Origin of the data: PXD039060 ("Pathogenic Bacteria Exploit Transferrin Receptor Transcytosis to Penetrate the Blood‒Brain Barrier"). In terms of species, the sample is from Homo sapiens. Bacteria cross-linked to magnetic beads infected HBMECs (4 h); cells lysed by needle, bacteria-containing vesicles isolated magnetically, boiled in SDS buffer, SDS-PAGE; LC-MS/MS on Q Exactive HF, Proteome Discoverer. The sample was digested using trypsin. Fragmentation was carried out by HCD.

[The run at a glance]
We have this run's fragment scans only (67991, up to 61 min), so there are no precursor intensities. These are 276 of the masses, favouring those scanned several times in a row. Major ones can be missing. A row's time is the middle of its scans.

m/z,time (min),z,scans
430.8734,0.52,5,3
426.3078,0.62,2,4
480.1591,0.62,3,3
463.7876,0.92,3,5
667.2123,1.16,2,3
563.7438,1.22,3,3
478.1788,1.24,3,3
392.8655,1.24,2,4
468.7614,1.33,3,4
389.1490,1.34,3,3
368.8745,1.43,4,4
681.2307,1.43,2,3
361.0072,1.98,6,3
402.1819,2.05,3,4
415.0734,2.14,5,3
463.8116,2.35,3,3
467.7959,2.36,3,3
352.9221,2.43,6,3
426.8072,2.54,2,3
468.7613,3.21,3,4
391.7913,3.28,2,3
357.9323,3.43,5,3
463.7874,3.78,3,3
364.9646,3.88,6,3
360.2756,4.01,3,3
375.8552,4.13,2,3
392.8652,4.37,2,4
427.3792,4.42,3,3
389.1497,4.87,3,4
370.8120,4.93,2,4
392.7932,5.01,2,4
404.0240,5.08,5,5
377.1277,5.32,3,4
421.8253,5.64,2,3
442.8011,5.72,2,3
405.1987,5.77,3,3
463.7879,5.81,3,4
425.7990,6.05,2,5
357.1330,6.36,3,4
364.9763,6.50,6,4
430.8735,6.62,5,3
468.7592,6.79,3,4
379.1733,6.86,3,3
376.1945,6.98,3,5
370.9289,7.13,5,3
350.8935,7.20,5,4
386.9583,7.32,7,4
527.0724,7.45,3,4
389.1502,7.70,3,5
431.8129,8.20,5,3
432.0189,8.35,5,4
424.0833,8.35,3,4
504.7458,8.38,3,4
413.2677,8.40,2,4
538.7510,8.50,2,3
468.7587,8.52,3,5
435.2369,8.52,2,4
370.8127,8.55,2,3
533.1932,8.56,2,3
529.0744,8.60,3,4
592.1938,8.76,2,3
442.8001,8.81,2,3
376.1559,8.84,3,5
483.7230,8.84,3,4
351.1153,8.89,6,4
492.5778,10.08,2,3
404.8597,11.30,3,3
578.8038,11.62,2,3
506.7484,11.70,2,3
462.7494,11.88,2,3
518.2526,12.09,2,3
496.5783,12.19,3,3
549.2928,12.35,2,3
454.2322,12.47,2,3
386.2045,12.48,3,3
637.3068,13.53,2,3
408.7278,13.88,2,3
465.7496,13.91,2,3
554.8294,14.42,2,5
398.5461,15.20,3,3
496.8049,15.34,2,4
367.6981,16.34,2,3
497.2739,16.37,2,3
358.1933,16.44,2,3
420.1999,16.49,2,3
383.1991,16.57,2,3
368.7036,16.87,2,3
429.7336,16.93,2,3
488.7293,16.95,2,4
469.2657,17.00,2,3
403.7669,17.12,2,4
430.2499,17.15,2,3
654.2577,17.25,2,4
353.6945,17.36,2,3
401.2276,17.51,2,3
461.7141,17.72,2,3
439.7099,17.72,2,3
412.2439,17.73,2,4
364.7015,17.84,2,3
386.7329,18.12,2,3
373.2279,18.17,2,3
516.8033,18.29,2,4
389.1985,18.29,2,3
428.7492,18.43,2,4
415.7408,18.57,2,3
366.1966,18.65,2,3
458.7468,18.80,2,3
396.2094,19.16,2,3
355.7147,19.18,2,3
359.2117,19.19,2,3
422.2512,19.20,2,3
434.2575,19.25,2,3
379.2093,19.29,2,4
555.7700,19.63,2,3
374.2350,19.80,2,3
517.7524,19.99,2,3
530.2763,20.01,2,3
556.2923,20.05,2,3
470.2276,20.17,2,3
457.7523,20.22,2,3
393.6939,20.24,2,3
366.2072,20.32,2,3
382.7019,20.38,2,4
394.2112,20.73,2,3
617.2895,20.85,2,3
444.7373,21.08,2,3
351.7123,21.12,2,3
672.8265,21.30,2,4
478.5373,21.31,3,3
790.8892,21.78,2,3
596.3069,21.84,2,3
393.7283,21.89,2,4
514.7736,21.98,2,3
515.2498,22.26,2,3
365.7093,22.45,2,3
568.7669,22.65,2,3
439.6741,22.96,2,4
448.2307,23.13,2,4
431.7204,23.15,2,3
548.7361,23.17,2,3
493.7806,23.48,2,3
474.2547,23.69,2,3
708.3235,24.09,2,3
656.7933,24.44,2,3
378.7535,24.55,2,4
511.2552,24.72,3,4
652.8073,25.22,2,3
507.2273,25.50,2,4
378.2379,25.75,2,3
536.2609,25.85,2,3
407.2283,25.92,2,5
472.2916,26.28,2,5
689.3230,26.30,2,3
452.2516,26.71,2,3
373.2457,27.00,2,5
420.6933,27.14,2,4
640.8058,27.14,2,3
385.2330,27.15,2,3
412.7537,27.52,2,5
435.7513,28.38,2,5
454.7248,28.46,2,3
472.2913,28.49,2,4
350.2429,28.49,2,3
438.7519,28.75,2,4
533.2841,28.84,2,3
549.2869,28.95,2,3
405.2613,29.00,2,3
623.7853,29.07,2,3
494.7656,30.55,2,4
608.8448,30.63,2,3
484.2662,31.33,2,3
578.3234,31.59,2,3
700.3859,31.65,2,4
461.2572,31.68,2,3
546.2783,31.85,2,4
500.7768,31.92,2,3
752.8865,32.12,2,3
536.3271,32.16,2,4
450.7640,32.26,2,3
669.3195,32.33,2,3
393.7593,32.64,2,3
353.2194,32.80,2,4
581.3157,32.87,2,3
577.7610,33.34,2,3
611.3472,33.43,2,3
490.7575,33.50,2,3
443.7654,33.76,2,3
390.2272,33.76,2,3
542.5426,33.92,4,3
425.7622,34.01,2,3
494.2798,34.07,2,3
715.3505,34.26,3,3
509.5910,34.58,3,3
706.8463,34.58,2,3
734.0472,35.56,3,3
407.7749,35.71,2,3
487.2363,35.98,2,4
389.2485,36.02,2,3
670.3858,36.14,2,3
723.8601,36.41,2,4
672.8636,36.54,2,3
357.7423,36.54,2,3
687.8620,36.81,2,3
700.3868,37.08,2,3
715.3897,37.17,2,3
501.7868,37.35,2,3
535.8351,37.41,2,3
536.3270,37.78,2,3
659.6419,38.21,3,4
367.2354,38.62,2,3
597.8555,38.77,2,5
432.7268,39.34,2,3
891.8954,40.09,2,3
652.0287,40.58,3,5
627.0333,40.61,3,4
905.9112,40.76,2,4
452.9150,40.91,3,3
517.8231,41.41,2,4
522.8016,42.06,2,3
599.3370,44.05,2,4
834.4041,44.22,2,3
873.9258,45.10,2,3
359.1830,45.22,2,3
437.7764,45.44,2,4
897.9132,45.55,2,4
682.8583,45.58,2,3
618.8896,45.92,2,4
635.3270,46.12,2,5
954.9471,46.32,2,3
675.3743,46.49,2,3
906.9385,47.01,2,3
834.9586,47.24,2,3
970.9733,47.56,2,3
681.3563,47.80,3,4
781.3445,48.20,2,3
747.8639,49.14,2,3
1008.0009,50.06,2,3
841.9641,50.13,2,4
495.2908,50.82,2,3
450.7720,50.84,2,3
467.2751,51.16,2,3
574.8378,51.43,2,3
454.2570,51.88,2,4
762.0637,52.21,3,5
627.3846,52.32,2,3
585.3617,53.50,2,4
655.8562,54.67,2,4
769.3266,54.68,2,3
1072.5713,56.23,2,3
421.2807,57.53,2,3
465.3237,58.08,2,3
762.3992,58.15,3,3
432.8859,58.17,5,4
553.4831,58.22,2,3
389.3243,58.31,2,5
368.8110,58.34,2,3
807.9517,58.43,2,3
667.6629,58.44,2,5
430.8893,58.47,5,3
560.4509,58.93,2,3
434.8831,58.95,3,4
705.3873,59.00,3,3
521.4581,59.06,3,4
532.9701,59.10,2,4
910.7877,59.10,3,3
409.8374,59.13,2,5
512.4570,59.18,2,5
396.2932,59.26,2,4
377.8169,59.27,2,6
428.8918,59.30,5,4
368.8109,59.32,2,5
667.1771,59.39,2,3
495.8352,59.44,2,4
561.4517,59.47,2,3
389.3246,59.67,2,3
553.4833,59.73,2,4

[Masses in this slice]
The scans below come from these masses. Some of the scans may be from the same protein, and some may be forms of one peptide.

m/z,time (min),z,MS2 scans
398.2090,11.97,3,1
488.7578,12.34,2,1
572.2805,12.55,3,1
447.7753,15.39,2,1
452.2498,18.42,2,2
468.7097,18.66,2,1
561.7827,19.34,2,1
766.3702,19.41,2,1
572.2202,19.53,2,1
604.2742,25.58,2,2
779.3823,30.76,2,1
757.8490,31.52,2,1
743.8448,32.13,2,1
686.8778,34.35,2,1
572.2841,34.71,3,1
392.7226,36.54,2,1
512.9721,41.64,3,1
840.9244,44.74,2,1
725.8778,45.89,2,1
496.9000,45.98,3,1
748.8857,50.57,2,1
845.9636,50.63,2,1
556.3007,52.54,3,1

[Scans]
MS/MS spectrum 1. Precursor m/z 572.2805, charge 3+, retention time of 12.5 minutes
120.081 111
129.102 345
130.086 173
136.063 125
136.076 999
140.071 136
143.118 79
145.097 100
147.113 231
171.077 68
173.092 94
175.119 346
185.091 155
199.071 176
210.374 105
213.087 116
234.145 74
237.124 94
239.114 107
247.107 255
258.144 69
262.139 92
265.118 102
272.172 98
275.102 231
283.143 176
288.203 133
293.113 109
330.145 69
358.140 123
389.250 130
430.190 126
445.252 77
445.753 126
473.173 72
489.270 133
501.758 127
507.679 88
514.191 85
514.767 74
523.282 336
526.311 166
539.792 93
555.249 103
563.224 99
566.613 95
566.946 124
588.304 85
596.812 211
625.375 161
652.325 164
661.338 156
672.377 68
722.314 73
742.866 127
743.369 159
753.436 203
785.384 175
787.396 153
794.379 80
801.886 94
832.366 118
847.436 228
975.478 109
Peak identities:
136.08,imm(Y)
175.12,y1
213.09,b2-H2O
288.20,y2
389.25,y3
445.75,y7^2+
489.27,y8^2+
526.31,y4
539.79,y9^2+
588.30,y10-NH3^2+
596.81,y10^2+
625.38,y5
652.33,y11-H2O^2+
661.34,y11^2+
742.87,y12^2+
743.37,y12^2+ isotope
753.44,y6
Interpretation: ETYENTSHQVHTLR
Estimated confidence: confident, 99%

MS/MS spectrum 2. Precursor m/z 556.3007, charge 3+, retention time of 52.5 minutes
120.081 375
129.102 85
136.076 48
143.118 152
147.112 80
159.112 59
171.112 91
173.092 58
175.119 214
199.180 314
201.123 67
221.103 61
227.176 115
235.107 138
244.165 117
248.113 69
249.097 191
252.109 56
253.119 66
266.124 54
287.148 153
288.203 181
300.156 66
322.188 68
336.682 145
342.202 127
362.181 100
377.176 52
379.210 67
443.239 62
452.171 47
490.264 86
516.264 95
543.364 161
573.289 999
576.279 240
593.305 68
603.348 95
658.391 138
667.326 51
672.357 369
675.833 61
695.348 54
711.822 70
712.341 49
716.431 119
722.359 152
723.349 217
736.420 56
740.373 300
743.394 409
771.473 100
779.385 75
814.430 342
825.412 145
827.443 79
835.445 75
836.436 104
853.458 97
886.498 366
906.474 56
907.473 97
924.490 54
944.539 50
Peak identities:
120.08,imm(F)
143.12,AV-CO internal
171.11,AV internal
175.12,y1
248.11,b2-H2O
249.10,b2-NH3
252.11,GGH internal
266.12,b2
287.15,y5^2+
322.19,y2
336.68,y6^2+
362.18,b3-NH3
379.21,b3
516.26,y4
573.29,y5
576.28,b5-NH3
593.31,b5
672.36,y6
722.36,b6-H2O
723.35,b6-NH3
740.37,b6
743.39,y7
814.43,y8
835.45,b7-H2O
836.44,b7-NH3
853.46,b7
906.47,b8-H2O
907.47,b8-NH3
924.49,b8
Interpretation: QHLVDFLAAVGGHFR
Estimated confidence: confident, 99%

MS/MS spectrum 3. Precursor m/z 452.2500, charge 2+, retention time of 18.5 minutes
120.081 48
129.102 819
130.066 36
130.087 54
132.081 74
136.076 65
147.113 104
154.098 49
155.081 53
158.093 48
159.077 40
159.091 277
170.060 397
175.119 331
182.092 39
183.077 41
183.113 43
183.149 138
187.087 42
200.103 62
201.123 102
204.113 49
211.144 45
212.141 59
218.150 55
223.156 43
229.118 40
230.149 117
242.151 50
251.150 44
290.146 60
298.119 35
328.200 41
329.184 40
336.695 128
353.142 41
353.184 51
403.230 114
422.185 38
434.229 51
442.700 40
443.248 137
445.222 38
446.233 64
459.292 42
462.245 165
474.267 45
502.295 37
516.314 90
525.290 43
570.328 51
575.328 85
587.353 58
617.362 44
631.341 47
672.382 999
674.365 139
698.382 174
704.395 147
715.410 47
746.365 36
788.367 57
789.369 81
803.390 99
Peak identities:
158.09,y1-NH3
175.12,y1
182.09,b2-H2O
183.08,b2-NH3
200.10,b2
290.15,y2
403.23,y3
443.25,p-H2O^2+
516.31,y4
617.36,y5
704.40,y6
Interpretation: QASTLIDR
Estimated confidence: confident, 99%

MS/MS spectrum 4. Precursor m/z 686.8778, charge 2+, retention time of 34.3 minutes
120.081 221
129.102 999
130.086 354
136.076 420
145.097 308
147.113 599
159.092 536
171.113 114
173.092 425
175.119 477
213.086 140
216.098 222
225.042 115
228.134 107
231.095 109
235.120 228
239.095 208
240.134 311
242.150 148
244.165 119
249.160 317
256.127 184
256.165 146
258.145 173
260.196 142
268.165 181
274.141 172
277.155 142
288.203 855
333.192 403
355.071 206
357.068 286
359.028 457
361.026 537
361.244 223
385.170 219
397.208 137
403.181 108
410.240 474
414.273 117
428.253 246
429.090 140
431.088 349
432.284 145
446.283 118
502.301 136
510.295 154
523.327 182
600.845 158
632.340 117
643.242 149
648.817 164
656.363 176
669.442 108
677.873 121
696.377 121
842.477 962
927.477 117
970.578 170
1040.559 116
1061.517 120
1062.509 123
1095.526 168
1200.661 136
Peak identities:
129.10,y1-H2O
130.09,y1-NH3
145.10,a2
147.11,y1
159.09,imm(W)
173.09,b2
256.13,b3-H2O
268.17,PLG internal
274.14,b3
333.19,y2
385.17,b4-H2O
397.21,PLGE internal
403.18,b4
510.30,PLGEL internal
632.34,y5
677.87,p-H2O^2+
842.48,y7
927.48,b9
970.58,y8
1040.56,b10
1200.66,y10
Interpretation: TATEKPLGELWK
Estimated confidence: confident, 99%

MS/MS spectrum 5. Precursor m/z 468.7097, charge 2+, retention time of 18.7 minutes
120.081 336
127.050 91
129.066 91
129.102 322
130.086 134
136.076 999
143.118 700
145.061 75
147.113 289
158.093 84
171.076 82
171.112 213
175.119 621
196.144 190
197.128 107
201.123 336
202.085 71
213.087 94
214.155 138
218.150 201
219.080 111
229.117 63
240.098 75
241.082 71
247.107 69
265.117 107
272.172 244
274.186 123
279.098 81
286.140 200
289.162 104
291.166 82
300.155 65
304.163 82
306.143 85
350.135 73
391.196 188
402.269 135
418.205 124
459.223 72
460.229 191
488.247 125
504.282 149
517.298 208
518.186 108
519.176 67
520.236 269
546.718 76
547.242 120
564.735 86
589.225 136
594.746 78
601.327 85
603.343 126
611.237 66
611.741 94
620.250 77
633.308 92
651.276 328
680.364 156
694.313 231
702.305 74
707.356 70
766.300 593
Peak identities:
143.12,a2
158.09,y1-NH3
171.11,b2
175.12,y1
286.14,b3
391.20,y3
520.24,y4
651.28,y5
766.30,y6
Interpretation: GLDMETDR
Estimated confidence: confident, 98%

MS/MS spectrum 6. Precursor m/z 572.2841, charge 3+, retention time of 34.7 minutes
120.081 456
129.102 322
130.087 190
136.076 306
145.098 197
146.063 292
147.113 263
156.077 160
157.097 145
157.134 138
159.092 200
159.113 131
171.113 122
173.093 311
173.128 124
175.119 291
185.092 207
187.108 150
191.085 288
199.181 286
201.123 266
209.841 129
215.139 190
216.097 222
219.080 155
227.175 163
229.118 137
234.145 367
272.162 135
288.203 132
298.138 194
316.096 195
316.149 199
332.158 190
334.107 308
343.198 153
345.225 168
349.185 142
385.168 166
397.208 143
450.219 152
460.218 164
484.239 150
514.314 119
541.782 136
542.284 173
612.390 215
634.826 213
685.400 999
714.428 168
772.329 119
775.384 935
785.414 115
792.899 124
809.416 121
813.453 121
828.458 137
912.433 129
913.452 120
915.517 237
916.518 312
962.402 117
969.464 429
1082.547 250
Peak identities:
129.10,y1-H2O
130.09,y1-NH3
147.11,y1
173.09,y3-H2O^2+
191.09,a2
219.08,b2
234.15,y2
298.14,SDL-H2O internal
316.10,b3-H2O
316.15,SDL internal
334.11,b3
450.22,y4
541.78,y10^2+
542.28,y10^2+ isotope
634.83,y12^2+
775.38,y7
912.43,y8
969.46,y9
1082.55,y10
Interpretation: MSDLSVIGHPIDSESK
Estimated confidence: confident, 99%

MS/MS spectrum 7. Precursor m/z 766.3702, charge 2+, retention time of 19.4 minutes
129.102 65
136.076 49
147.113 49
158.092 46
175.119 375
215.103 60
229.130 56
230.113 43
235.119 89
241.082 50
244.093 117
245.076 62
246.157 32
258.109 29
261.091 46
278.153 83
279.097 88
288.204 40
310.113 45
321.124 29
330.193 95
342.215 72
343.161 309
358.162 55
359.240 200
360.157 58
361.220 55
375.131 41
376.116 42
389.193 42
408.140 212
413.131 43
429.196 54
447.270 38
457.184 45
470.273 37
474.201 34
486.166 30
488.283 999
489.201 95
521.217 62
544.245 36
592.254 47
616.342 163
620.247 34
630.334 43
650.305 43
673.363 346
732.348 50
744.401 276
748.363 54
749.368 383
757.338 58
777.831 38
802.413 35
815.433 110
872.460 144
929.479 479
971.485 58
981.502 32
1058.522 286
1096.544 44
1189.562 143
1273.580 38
Peak identities:
158.09,y1-NH3
175.12,y1
215.10,b2
244.09,DQ internal
261.09,ME internal
343.16,b3
361.22,y3
375.13,DQM internal
474.20,b4
616.34,y6
650.31,y14-H2O^2+
673.36,y7
744.40,y8
815.43,y9
872.46,y10
929.48,y11
1058.52,y12
1189.56,y13
Interpretation: VDQMEGGAAGPSASVR
Estimated confidence: probable, 90%

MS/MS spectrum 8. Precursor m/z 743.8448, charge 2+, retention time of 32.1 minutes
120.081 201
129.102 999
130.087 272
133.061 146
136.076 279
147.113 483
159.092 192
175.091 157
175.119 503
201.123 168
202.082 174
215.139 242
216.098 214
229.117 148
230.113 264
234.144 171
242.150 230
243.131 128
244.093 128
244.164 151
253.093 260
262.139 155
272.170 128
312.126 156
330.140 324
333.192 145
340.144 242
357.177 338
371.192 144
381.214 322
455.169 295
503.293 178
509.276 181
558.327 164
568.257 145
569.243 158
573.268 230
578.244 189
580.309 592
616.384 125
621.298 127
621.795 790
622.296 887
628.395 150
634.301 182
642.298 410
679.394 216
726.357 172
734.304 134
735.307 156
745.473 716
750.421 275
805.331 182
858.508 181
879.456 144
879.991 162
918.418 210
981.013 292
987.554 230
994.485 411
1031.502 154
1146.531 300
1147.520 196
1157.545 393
Peak identities:
120.08,imm(F)
129.10,y1-H2O
130.09,y1-NH3
136.08,imm(Y)
147.11,y1
202.08,b2
234.14,y2
242.15,AVA internal
312.13,b3-H2O
330.14,b3
371.19,EAVA internal
381.21,y3
509.28,y4
580.31,y5
634.30,y11-H2O^2+
750.42,y7
879.46,y8
994.49,y9
1157.55,y10
Interpretation: NSQYDEAVAQFSK
Estimated confidence: confident, 99%

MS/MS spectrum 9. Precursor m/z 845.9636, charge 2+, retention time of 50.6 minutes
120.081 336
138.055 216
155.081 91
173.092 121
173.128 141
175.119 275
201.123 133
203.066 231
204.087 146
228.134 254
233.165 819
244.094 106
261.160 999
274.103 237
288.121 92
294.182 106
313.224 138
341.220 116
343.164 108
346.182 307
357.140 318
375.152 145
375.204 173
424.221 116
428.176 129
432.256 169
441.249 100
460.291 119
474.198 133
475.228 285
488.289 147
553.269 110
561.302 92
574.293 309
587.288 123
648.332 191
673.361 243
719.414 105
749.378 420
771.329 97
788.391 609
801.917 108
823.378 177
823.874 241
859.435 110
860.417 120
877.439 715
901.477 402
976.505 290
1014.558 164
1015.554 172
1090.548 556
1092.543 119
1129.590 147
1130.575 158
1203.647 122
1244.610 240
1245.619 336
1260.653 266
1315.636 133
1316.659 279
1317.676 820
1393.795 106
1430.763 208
Peak identities:
120.08,imm(F)
175.12,y1
228.13,LN internal
233.17,a2
261.16,b2
341.22,IGGL internal
375.20,FIGG internal
432.26,y4
460.29,a5
488.29,b5
561.30,y5
648.33,y6
749.38,y7
859.44,y8-H2O
860.42,y8-NH3
877.44,y8
976.51,y9
1090.55,y10
1260.65,y12
1317.68,y13
1430.76,y14
Interpretation: LFIGGLNVQTSESGLR
Estimated confidence: confident, 99%
Apparently also in the isolation window: SDATADDLIDVVEGNR, 2+, precursor 845.40. Ions: b2 203.07, b3 274.10, y3 346.18, b4 375.15, y4 475.23, y5 574.29, y6 673.36, y7 788.39, y8 901.48, y9 1014.56, y10 1129.59, y11 1244.61

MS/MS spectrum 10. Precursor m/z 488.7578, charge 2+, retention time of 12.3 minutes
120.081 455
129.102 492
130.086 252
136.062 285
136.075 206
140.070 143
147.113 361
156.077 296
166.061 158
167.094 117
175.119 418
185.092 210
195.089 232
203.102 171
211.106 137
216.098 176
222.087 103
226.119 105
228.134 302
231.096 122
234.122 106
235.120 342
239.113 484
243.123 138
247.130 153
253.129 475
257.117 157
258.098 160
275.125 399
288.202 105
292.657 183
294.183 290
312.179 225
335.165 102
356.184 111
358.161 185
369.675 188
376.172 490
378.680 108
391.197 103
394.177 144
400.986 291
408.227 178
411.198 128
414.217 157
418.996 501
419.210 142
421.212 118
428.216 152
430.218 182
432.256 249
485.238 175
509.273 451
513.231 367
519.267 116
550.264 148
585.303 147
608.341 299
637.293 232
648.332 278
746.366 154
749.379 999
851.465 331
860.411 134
Relative to scan 9, the neutral mass is about 714.41 Da lighter. Shared peaks include scan 9's y1, y4, y6 and y7.
Peak identities:
175.12,y1
211.11,b2-NH3
228.13,b2
288.20,y2
430.22,y8-H2O^2+
432.26,y4
648.33,y6
749.38,y7
860.41,y8-NH3
Interpretation: VQTSESGLR
Estimated confidence: confident, 99%

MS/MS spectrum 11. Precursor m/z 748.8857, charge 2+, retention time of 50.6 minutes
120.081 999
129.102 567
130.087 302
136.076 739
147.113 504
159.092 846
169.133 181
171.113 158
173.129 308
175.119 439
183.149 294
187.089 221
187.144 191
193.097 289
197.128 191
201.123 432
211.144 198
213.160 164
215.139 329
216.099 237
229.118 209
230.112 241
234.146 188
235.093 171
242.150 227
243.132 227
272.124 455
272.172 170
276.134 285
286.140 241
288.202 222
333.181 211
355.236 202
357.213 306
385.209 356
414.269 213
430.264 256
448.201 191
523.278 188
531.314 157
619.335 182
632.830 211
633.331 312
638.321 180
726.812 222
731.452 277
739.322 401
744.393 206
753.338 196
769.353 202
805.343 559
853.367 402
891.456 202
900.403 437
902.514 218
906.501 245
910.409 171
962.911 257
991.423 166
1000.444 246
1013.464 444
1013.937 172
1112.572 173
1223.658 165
Peak identities:
120.08,imm(F)
129.10,y1-H2O
130.09,y1-NH3
147.11,y1
234.15,y2
235.09,a2
430.26,y4
531.31,y5
906.50,y8
Interpretation: MMSQLFLDTPVSK
Estimated confidence: probable, 90%

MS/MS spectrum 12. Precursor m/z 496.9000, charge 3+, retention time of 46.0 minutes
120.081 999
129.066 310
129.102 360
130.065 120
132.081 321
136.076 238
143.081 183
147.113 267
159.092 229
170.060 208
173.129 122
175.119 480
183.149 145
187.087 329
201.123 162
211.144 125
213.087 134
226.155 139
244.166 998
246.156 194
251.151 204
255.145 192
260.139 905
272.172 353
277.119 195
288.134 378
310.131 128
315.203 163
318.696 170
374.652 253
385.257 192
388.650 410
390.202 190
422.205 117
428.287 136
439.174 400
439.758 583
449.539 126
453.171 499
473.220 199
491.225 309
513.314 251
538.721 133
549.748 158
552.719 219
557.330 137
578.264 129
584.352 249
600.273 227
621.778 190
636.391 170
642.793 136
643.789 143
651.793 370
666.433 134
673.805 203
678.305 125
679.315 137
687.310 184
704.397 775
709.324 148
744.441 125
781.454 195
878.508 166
Peak identities:
120.08,imm(F)
143.08,b2
175.12,y1
255.15,y2-NH3
272.17,y2
385.26,y3
449.54,y11^3+
473.22,y12^3+
491.23,p-NH3^3+
513.31,y4
549.75,y9^2+
584.35,y5
600.27,y10^2+
673.81,y11^2+
709.32,y12^2+
Interpretation: AAFTAFEEAQLPR plus a calcium ion in place of two protons (+37.947 Da), site not determined
Estimated confidence: probable, 90%

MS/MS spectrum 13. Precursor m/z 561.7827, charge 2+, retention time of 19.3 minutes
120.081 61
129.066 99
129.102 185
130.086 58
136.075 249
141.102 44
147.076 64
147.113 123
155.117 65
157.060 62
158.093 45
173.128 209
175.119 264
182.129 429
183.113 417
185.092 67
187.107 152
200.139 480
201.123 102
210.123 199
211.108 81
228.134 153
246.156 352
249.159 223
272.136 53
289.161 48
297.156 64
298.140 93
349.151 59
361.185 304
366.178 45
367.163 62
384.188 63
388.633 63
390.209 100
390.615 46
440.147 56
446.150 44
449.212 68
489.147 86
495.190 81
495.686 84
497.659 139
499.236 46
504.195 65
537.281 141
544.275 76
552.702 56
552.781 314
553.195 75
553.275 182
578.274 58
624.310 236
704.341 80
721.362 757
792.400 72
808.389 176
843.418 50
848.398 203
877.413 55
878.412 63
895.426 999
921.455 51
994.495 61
Peak identities:
120.08,imm(F)
158.09,y1-NH3
175.12,y1
185.09,SP internal
187.11,VS internal
200.14,a2
210.12,b2-H2O
211.11,b2-NH3
228.13,b2
272.14,y2-NH3
289.16,y2
297.16,b3-H2O
298.14,b3-NH3
361.19,y6^2+
384.19,b4-H2O
390.21,y3
537.28,y4
552.78,p-H2O^2+
624.31,y5
704.34,y6-NH3
721.36,y6
808.39,y7
877.41,y8-H2O
895.43,y8
994.50,y9
Interpretation: QVSSPSFTNR
Estimated confidence: confident, 99%

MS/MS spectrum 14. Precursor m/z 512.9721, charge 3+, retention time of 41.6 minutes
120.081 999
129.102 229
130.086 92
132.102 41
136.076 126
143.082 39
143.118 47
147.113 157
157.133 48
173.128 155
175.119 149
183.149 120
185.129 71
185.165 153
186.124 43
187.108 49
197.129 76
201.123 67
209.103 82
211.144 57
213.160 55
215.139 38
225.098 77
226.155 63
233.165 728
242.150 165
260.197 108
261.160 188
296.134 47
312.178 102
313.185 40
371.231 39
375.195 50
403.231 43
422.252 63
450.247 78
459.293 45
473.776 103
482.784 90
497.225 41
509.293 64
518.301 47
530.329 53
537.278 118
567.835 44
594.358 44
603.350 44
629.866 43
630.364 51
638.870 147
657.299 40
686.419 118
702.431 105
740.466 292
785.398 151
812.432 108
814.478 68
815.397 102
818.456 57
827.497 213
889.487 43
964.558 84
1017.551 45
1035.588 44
Peak identities:
120.08,imm(F)
129.10,y1-H2O
130.09,y1-NH3
143.08,AA internal
147.11,y1
157.13,LA-CO internal
183.15,PL-CO internal
185.13,LA internal
209.10,AH internal
211.14,PL internal
225.10,HS internal
233.17,a2
242.15,QL internal
260.20,y2
261.16,b2
296.13,AHS internal
313.19,AQL internal
371.23,y3-NH3
403.23,b4
459.29,y4
473.78,y9-H2O^2+
482.78,y9^2+
509.29,y10-H2O^2+
518.30,y10^2+
530.33,y5
567.84,y11^2+
594.36,PLAAQL internal
603.35,y12^2+
629.87,y13-H2O^2+
630.36,y13-NH3^2+
638.87,y13^2+
740.47,y7
827.50,y8
964.56,y9
1035.59,y10
Interpretation: FLAAVAHSPLAAQLK
Estimated confidence: confident, 99%

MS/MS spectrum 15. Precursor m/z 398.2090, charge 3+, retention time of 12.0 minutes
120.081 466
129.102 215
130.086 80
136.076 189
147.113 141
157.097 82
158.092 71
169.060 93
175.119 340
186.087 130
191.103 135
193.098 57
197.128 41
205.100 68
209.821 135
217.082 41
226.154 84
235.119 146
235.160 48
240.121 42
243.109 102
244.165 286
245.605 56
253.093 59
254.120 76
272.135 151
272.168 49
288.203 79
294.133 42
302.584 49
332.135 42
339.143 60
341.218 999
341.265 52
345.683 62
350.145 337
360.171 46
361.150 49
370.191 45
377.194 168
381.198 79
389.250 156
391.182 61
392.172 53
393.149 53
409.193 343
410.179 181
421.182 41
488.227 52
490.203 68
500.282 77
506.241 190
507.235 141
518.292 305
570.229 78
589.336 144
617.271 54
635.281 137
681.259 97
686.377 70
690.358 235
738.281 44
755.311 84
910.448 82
Peak identities:
158.09,y1-NH3
175.12,y1
245.61,b5-NH3^2+
254.12,b5^2+
288.20,y2
294.13,b6-NH3^2+
339.14,b3
389.25,y3
392.17,b4-H2O
393.15,b4-NH3
410.18,b4
490.20,b5-NH3
500.28,y4-H2O
507.24,b5
518.29,y4
589.34,y5
686.38,y6
Interpretation: NSHAPPAETIR
Estimated confidence: confident, 99%

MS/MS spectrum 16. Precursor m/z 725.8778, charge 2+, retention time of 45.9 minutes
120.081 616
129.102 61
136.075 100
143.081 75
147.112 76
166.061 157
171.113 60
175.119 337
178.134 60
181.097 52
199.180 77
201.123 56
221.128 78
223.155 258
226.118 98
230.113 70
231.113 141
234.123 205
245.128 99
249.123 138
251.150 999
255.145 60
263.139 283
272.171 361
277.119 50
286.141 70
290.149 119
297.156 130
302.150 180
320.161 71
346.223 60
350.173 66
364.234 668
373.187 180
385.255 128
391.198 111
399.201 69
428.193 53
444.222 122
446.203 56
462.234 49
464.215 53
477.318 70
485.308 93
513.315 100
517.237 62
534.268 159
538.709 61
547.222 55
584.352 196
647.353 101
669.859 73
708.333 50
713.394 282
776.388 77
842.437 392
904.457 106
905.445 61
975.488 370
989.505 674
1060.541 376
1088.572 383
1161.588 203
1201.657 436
Against scan 12, the neutral mass is about 37.94 Da lighter. Recurring here: that scan's b2, y1, y2, y3, y4 and y5.
Peak identities:
120.08,imm(F)
143.08,b2
175.12,y1
255.15,y2-NH3
272.17,y2
290.15,b3
302.15,AFT-H2O internal
320.16,AFT internal
373.19,b4-H2O
385.26,y3
391.20,b4
444.22,b5-H2O
462.23,b5
513.32,y4
584.35,y5
713.39,y6
842.44,y7
989.51,y8
1060.54,y9
1161.59,y10
Interpretation: AAFTAFEEAQLPR
Estimated confidence: probable, 90%
Apparently also in the isolation window: LHLIAQELPFDR, 2+, precursor 726.41. Ions: b2 251.15, b3 364.23, b4 477.32, y4 534.27, y5 647.35, y6 776.39, y7 904.46, y8 975.49, y9 1088.57, y10 1201.66

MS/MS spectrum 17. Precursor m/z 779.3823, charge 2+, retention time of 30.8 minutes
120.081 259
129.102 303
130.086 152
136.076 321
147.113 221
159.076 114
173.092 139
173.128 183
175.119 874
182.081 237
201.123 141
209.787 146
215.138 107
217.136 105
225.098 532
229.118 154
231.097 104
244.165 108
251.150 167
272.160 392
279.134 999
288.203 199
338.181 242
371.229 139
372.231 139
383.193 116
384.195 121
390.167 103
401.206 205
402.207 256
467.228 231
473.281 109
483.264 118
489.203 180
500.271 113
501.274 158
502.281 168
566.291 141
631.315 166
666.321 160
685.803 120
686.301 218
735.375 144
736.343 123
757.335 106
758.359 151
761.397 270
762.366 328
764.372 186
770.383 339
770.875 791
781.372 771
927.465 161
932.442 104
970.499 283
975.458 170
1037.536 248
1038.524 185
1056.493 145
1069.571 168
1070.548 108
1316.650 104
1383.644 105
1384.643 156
Peak identities:
175.12,y1
225.10,b2
338.18,b3
489.20,b4
502.28,y4
631.32,y5
770.38,p-H2O^2+
770.88,p-NH3^2+
927.47,b8
970.50,y8
1056.49,b9
1069.57,y9
1316.65,y11-NH3
1383.64,b12
1384.64,b12 isotope
Interpretation: SHLEVPLEENVNR and a sodium ion in place of a proton (+21.982 Da), position not fixed by the fragments
Estimated confidence: probable, 90%

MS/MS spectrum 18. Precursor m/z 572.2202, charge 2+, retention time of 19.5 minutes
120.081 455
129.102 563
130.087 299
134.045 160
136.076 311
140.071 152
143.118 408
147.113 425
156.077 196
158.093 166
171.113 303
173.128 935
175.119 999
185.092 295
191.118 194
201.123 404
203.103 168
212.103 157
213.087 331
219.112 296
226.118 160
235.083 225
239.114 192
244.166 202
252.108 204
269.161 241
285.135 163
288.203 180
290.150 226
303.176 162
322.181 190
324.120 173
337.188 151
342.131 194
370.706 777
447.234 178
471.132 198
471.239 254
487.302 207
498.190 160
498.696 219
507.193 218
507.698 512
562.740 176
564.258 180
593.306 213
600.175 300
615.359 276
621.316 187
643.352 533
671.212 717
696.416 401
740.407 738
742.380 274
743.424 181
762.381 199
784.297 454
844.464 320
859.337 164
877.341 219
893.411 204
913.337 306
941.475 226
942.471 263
Peak identities:
134.05,y1
203.10,a2
213.09,b2-H2O
342.13,b3-H2O
471.13,y4
600.18,y5
671.21,y6
784.30,y7
913.34,y8
Interpretation: ETELAEEGED + a sodium ion in place of a proton (+21.982 Da) (site open)
Estimated confidence: possible, 40%

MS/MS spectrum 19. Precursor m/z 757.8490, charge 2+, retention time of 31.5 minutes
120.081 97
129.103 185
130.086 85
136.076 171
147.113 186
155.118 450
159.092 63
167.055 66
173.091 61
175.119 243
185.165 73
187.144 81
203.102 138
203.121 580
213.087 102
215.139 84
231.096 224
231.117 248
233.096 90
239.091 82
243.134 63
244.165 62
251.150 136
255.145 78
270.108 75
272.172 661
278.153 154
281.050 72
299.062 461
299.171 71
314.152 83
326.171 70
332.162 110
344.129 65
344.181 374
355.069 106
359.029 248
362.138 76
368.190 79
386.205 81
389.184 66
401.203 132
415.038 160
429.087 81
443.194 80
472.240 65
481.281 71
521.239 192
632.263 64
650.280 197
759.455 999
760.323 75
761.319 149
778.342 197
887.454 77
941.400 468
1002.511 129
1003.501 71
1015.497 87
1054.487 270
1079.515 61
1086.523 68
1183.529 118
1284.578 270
Peak identities:
129.10,y1-H2O
130.09,y1-NH3
136.08,imm(Y)
147.11,y1
203.12,a2
231.12,b2
278.15,y2
314.15,b3-H2O
326.17,TEL-H2O internal
332.16,b3
344.13,MTE-H2O internal
344.18,TEL internal
362.14,MTE internal
389.18,y3-H2O
443.19,b4-H2O
521.24,y4
650.28,y5
760.32,y6-H2O
761.32,y6-NH3
778.34,y6
941.40,y7
1054.49,y8
1183.53,y9
1284.58,y10
Interpretation: VMTELYQENEMK
Estimated confidence: confident, 99%

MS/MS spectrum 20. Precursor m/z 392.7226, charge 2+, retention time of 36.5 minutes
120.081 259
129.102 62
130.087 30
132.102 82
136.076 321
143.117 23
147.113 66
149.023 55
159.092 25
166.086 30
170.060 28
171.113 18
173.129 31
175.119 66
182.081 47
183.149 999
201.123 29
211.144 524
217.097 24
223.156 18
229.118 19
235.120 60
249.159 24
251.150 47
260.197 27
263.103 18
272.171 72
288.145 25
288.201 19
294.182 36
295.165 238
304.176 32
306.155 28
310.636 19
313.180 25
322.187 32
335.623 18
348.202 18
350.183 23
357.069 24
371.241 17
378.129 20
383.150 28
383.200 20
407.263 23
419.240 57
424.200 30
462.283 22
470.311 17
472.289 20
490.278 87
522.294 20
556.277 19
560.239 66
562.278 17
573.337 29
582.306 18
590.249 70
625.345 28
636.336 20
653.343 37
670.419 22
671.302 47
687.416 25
Peak identities:
132.10,y1
136.08,imm(Y)
288.15,b3-H2O
295.17,y2
306.16,b3
322.19,HLA internal
348.20,PHL internal
419.24,b4
462.28,a5
490.28,b5
582.31,PHLAY internal
625.35,a6
653.34,b6
Interpretation: APHLAYL
Estimated confidence: probable, 85%

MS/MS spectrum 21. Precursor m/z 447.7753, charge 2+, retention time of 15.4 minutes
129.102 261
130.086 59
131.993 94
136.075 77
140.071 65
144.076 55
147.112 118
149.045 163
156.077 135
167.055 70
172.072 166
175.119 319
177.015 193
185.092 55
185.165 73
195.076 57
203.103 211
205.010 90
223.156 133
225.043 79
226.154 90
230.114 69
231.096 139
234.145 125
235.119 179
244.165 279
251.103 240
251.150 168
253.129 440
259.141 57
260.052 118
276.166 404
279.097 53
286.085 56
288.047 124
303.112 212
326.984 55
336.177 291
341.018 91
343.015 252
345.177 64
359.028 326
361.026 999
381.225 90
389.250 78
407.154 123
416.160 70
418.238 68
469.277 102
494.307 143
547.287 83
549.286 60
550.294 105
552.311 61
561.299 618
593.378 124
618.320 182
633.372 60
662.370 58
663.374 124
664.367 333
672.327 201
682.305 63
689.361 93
Peak identities:
129.10,y1-H2O
130.09,y1-NH3
147.11,y1
223.16,a2
226.15,y2-H2O
244.17,y2
251.15,b2
552.31,b5
633.37,b6-H2O
Interpretation: HLVTTVPK
Estimated confidence: probable, 90%

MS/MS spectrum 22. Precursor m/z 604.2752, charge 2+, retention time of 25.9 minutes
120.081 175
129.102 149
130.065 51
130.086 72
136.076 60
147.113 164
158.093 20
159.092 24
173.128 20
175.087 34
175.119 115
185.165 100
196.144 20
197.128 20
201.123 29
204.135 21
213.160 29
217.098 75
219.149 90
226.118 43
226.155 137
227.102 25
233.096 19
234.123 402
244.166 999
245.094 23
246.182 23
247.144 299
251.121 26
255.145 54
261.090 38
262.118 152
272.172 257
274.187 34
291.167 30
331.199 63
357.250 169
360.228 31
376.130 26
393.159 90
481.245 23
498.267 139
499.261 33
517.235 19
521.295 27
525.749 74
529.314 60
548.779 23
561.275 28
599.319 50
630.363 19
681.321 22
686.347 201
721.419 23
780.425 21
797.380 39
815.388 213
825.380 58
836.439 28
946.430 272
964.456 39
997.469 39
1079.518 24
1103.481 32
Peak identities:
120.08,imm(F)
158.09,y1-NH3
175.12,y1
234.12,a2
245.09,b2-NH3
255.15,y2-NH3
262.12,b2
272.17,y2
376.13,b3-NH3
393.16,b3
481.25,y4-NH3
498.27,y4
599.32,y5
686.35,y6
797.38,y7-H2O
815.39,y7
946.43,y8
Interpretation: NFMESTPEPR
Estimated confidence: confident, 99%

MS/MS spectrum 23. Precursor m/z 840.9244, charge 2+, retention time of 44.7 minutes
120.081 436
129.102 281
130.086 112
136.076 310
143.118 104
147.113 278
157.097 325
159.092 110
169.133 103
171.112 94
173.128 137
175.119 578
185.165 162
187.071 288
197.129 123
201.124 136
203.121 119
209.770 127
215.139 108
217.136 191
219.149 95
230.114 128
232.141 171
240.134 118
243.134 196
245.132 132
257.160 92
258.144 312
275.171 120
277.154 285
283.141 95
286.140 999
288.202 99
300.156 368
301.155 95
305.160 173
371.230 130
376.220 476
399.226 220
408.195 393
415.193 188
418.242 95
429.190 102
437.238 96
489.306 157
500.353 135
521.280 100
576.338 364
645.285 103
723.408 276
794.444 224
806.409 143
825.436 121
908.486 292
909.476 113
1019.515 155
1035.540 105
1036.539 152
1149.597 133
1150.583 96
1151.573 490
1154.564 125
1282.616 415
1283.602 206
Peak identities:
120.08,imm(F)
129.10,a2
130.09,y1-NH3
147.11,y1
157.10,b2
173.13,SL-CO internal
187.07,GE internal
197.13,LT-H2O internal
201.12,SL internal
215.14,LT internal
217.14,LM-CO internal
230.11,TQ internal
243.13,EL internal
245.13,LM internal
257.16,y2-H2O
258.14,a3
275.17,y2
286.14,b3
300.16,GEL internal
371.23,a4
376.22,y3
399.23,b4
489.31,y4
576.34,y5
645.29,b6
723.41,y6
794.44,y7
908.49,y8
1019.52,y9-NH3
1036.54,y9
1151.57,y10
1282.62,y11
Interpretation: VGELMDQNAFSLTQK
Estimated confidence: probable, 90%

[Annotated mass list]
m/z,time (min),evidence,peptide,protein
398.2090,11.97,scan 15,NSHAPPAETIR,LUZP1
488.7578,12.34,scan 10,VQTSESGLR,HNRNPA0
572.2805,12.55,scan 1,ETYENTSHQVHTLR,FMNL3
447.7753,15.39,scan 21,HLVTTVPK,VCAN
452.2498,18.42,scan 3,QASTLIDR,EPB41L2
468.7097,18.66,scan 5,GLDMETDR,MOV10
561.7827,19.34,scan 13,QVSSPSFTNR,LUZP1
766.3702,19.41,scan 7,VDQMEGGAAGPSASVR,SUN1
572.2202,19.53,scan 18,ETELAEEGED with a sodium ion in place of a proton (+21.982 Da); the site is not settled (only a guess),"EPB41L2, if the peptide is right"
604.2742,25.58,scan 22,NFMESTPEPR,EPB41L2
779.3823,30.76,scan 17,SHLEVPLEENVNR with a sodium ion in place of a proton (+21.982 Da); the site is not settled,CCDC124
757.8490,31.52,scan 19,VMTELYQENEMK,MIA2 (or a close relative)
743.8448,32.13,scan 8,NSQYDEAVAQFSK,NASP
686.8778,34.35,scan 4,TATEKPLGELWK,DTYMK
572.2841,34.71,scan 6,MSDLSVIGHPIDSESK,VCAN
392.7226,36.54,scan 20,APHLAYL,ACAT2
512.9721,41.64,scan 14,FLAAVAHSPLAAQLK,MOV10
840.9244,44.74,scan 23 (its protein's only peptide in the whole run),VGELMDQNAFSLTQK,GTF2H5 (rests on one peptide)
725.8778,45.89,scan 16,AAFTAFEEAQLPR,CCDC124
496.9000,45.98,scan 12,"AAFTAFEEAQLPR, carrying a calcium ion in place of two protons (+37.947 Da) at an undetermined site",CCDC124
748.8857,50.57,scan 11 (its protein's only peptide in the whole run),MMSQLFLDTPVSK,PKD2 (rests on one peptide)
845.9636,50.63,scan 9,LFIGGLNVQTSESGLR,HNRNPA0
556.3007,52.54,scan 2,QHLVDFLAAVGGHFR,YARS2

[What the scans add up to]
- Scans 3 and 22: 2 peptides of Band 4.1-like protein 2 (EPB41L2, O43491). These scans cover residues 527-534 and 654-663 of its 1005 residues. Scan 18 may belong here too.
- Scans 5 and 14: 2 peptides of Helicase MOV-10 (MOV10, Q9HCE1). These scans cover residues 25-32 and 237-251 of its 1003 residues.
- Scans 6 and 21: 2 peptides of Versican core protein (VCAN, P13611). These scans cover residues 1337-1352 and 1415-1422 of its 3396 residues.
- Scans 9 and 10: 2 peptides of Heterogeneous nuclear ribonucleoprotein A0 (HNRNPA0, Q13151). These scans cover residues 9-24 of its 305 residues.
- Scans 12, 16 and 17: 2 peptides of Coiled-coil domain-containing protein 124 (CCDC124, Q96CT7). These scans cover residues 122-134 and 171-183 of its 223 residues.
- Scans 13 and 15: 2 peptides of Leucine zipper protein 1 (LUZP1, Q86V48). These scans cover residues 420-429 and 890-900 of its 1076 residues.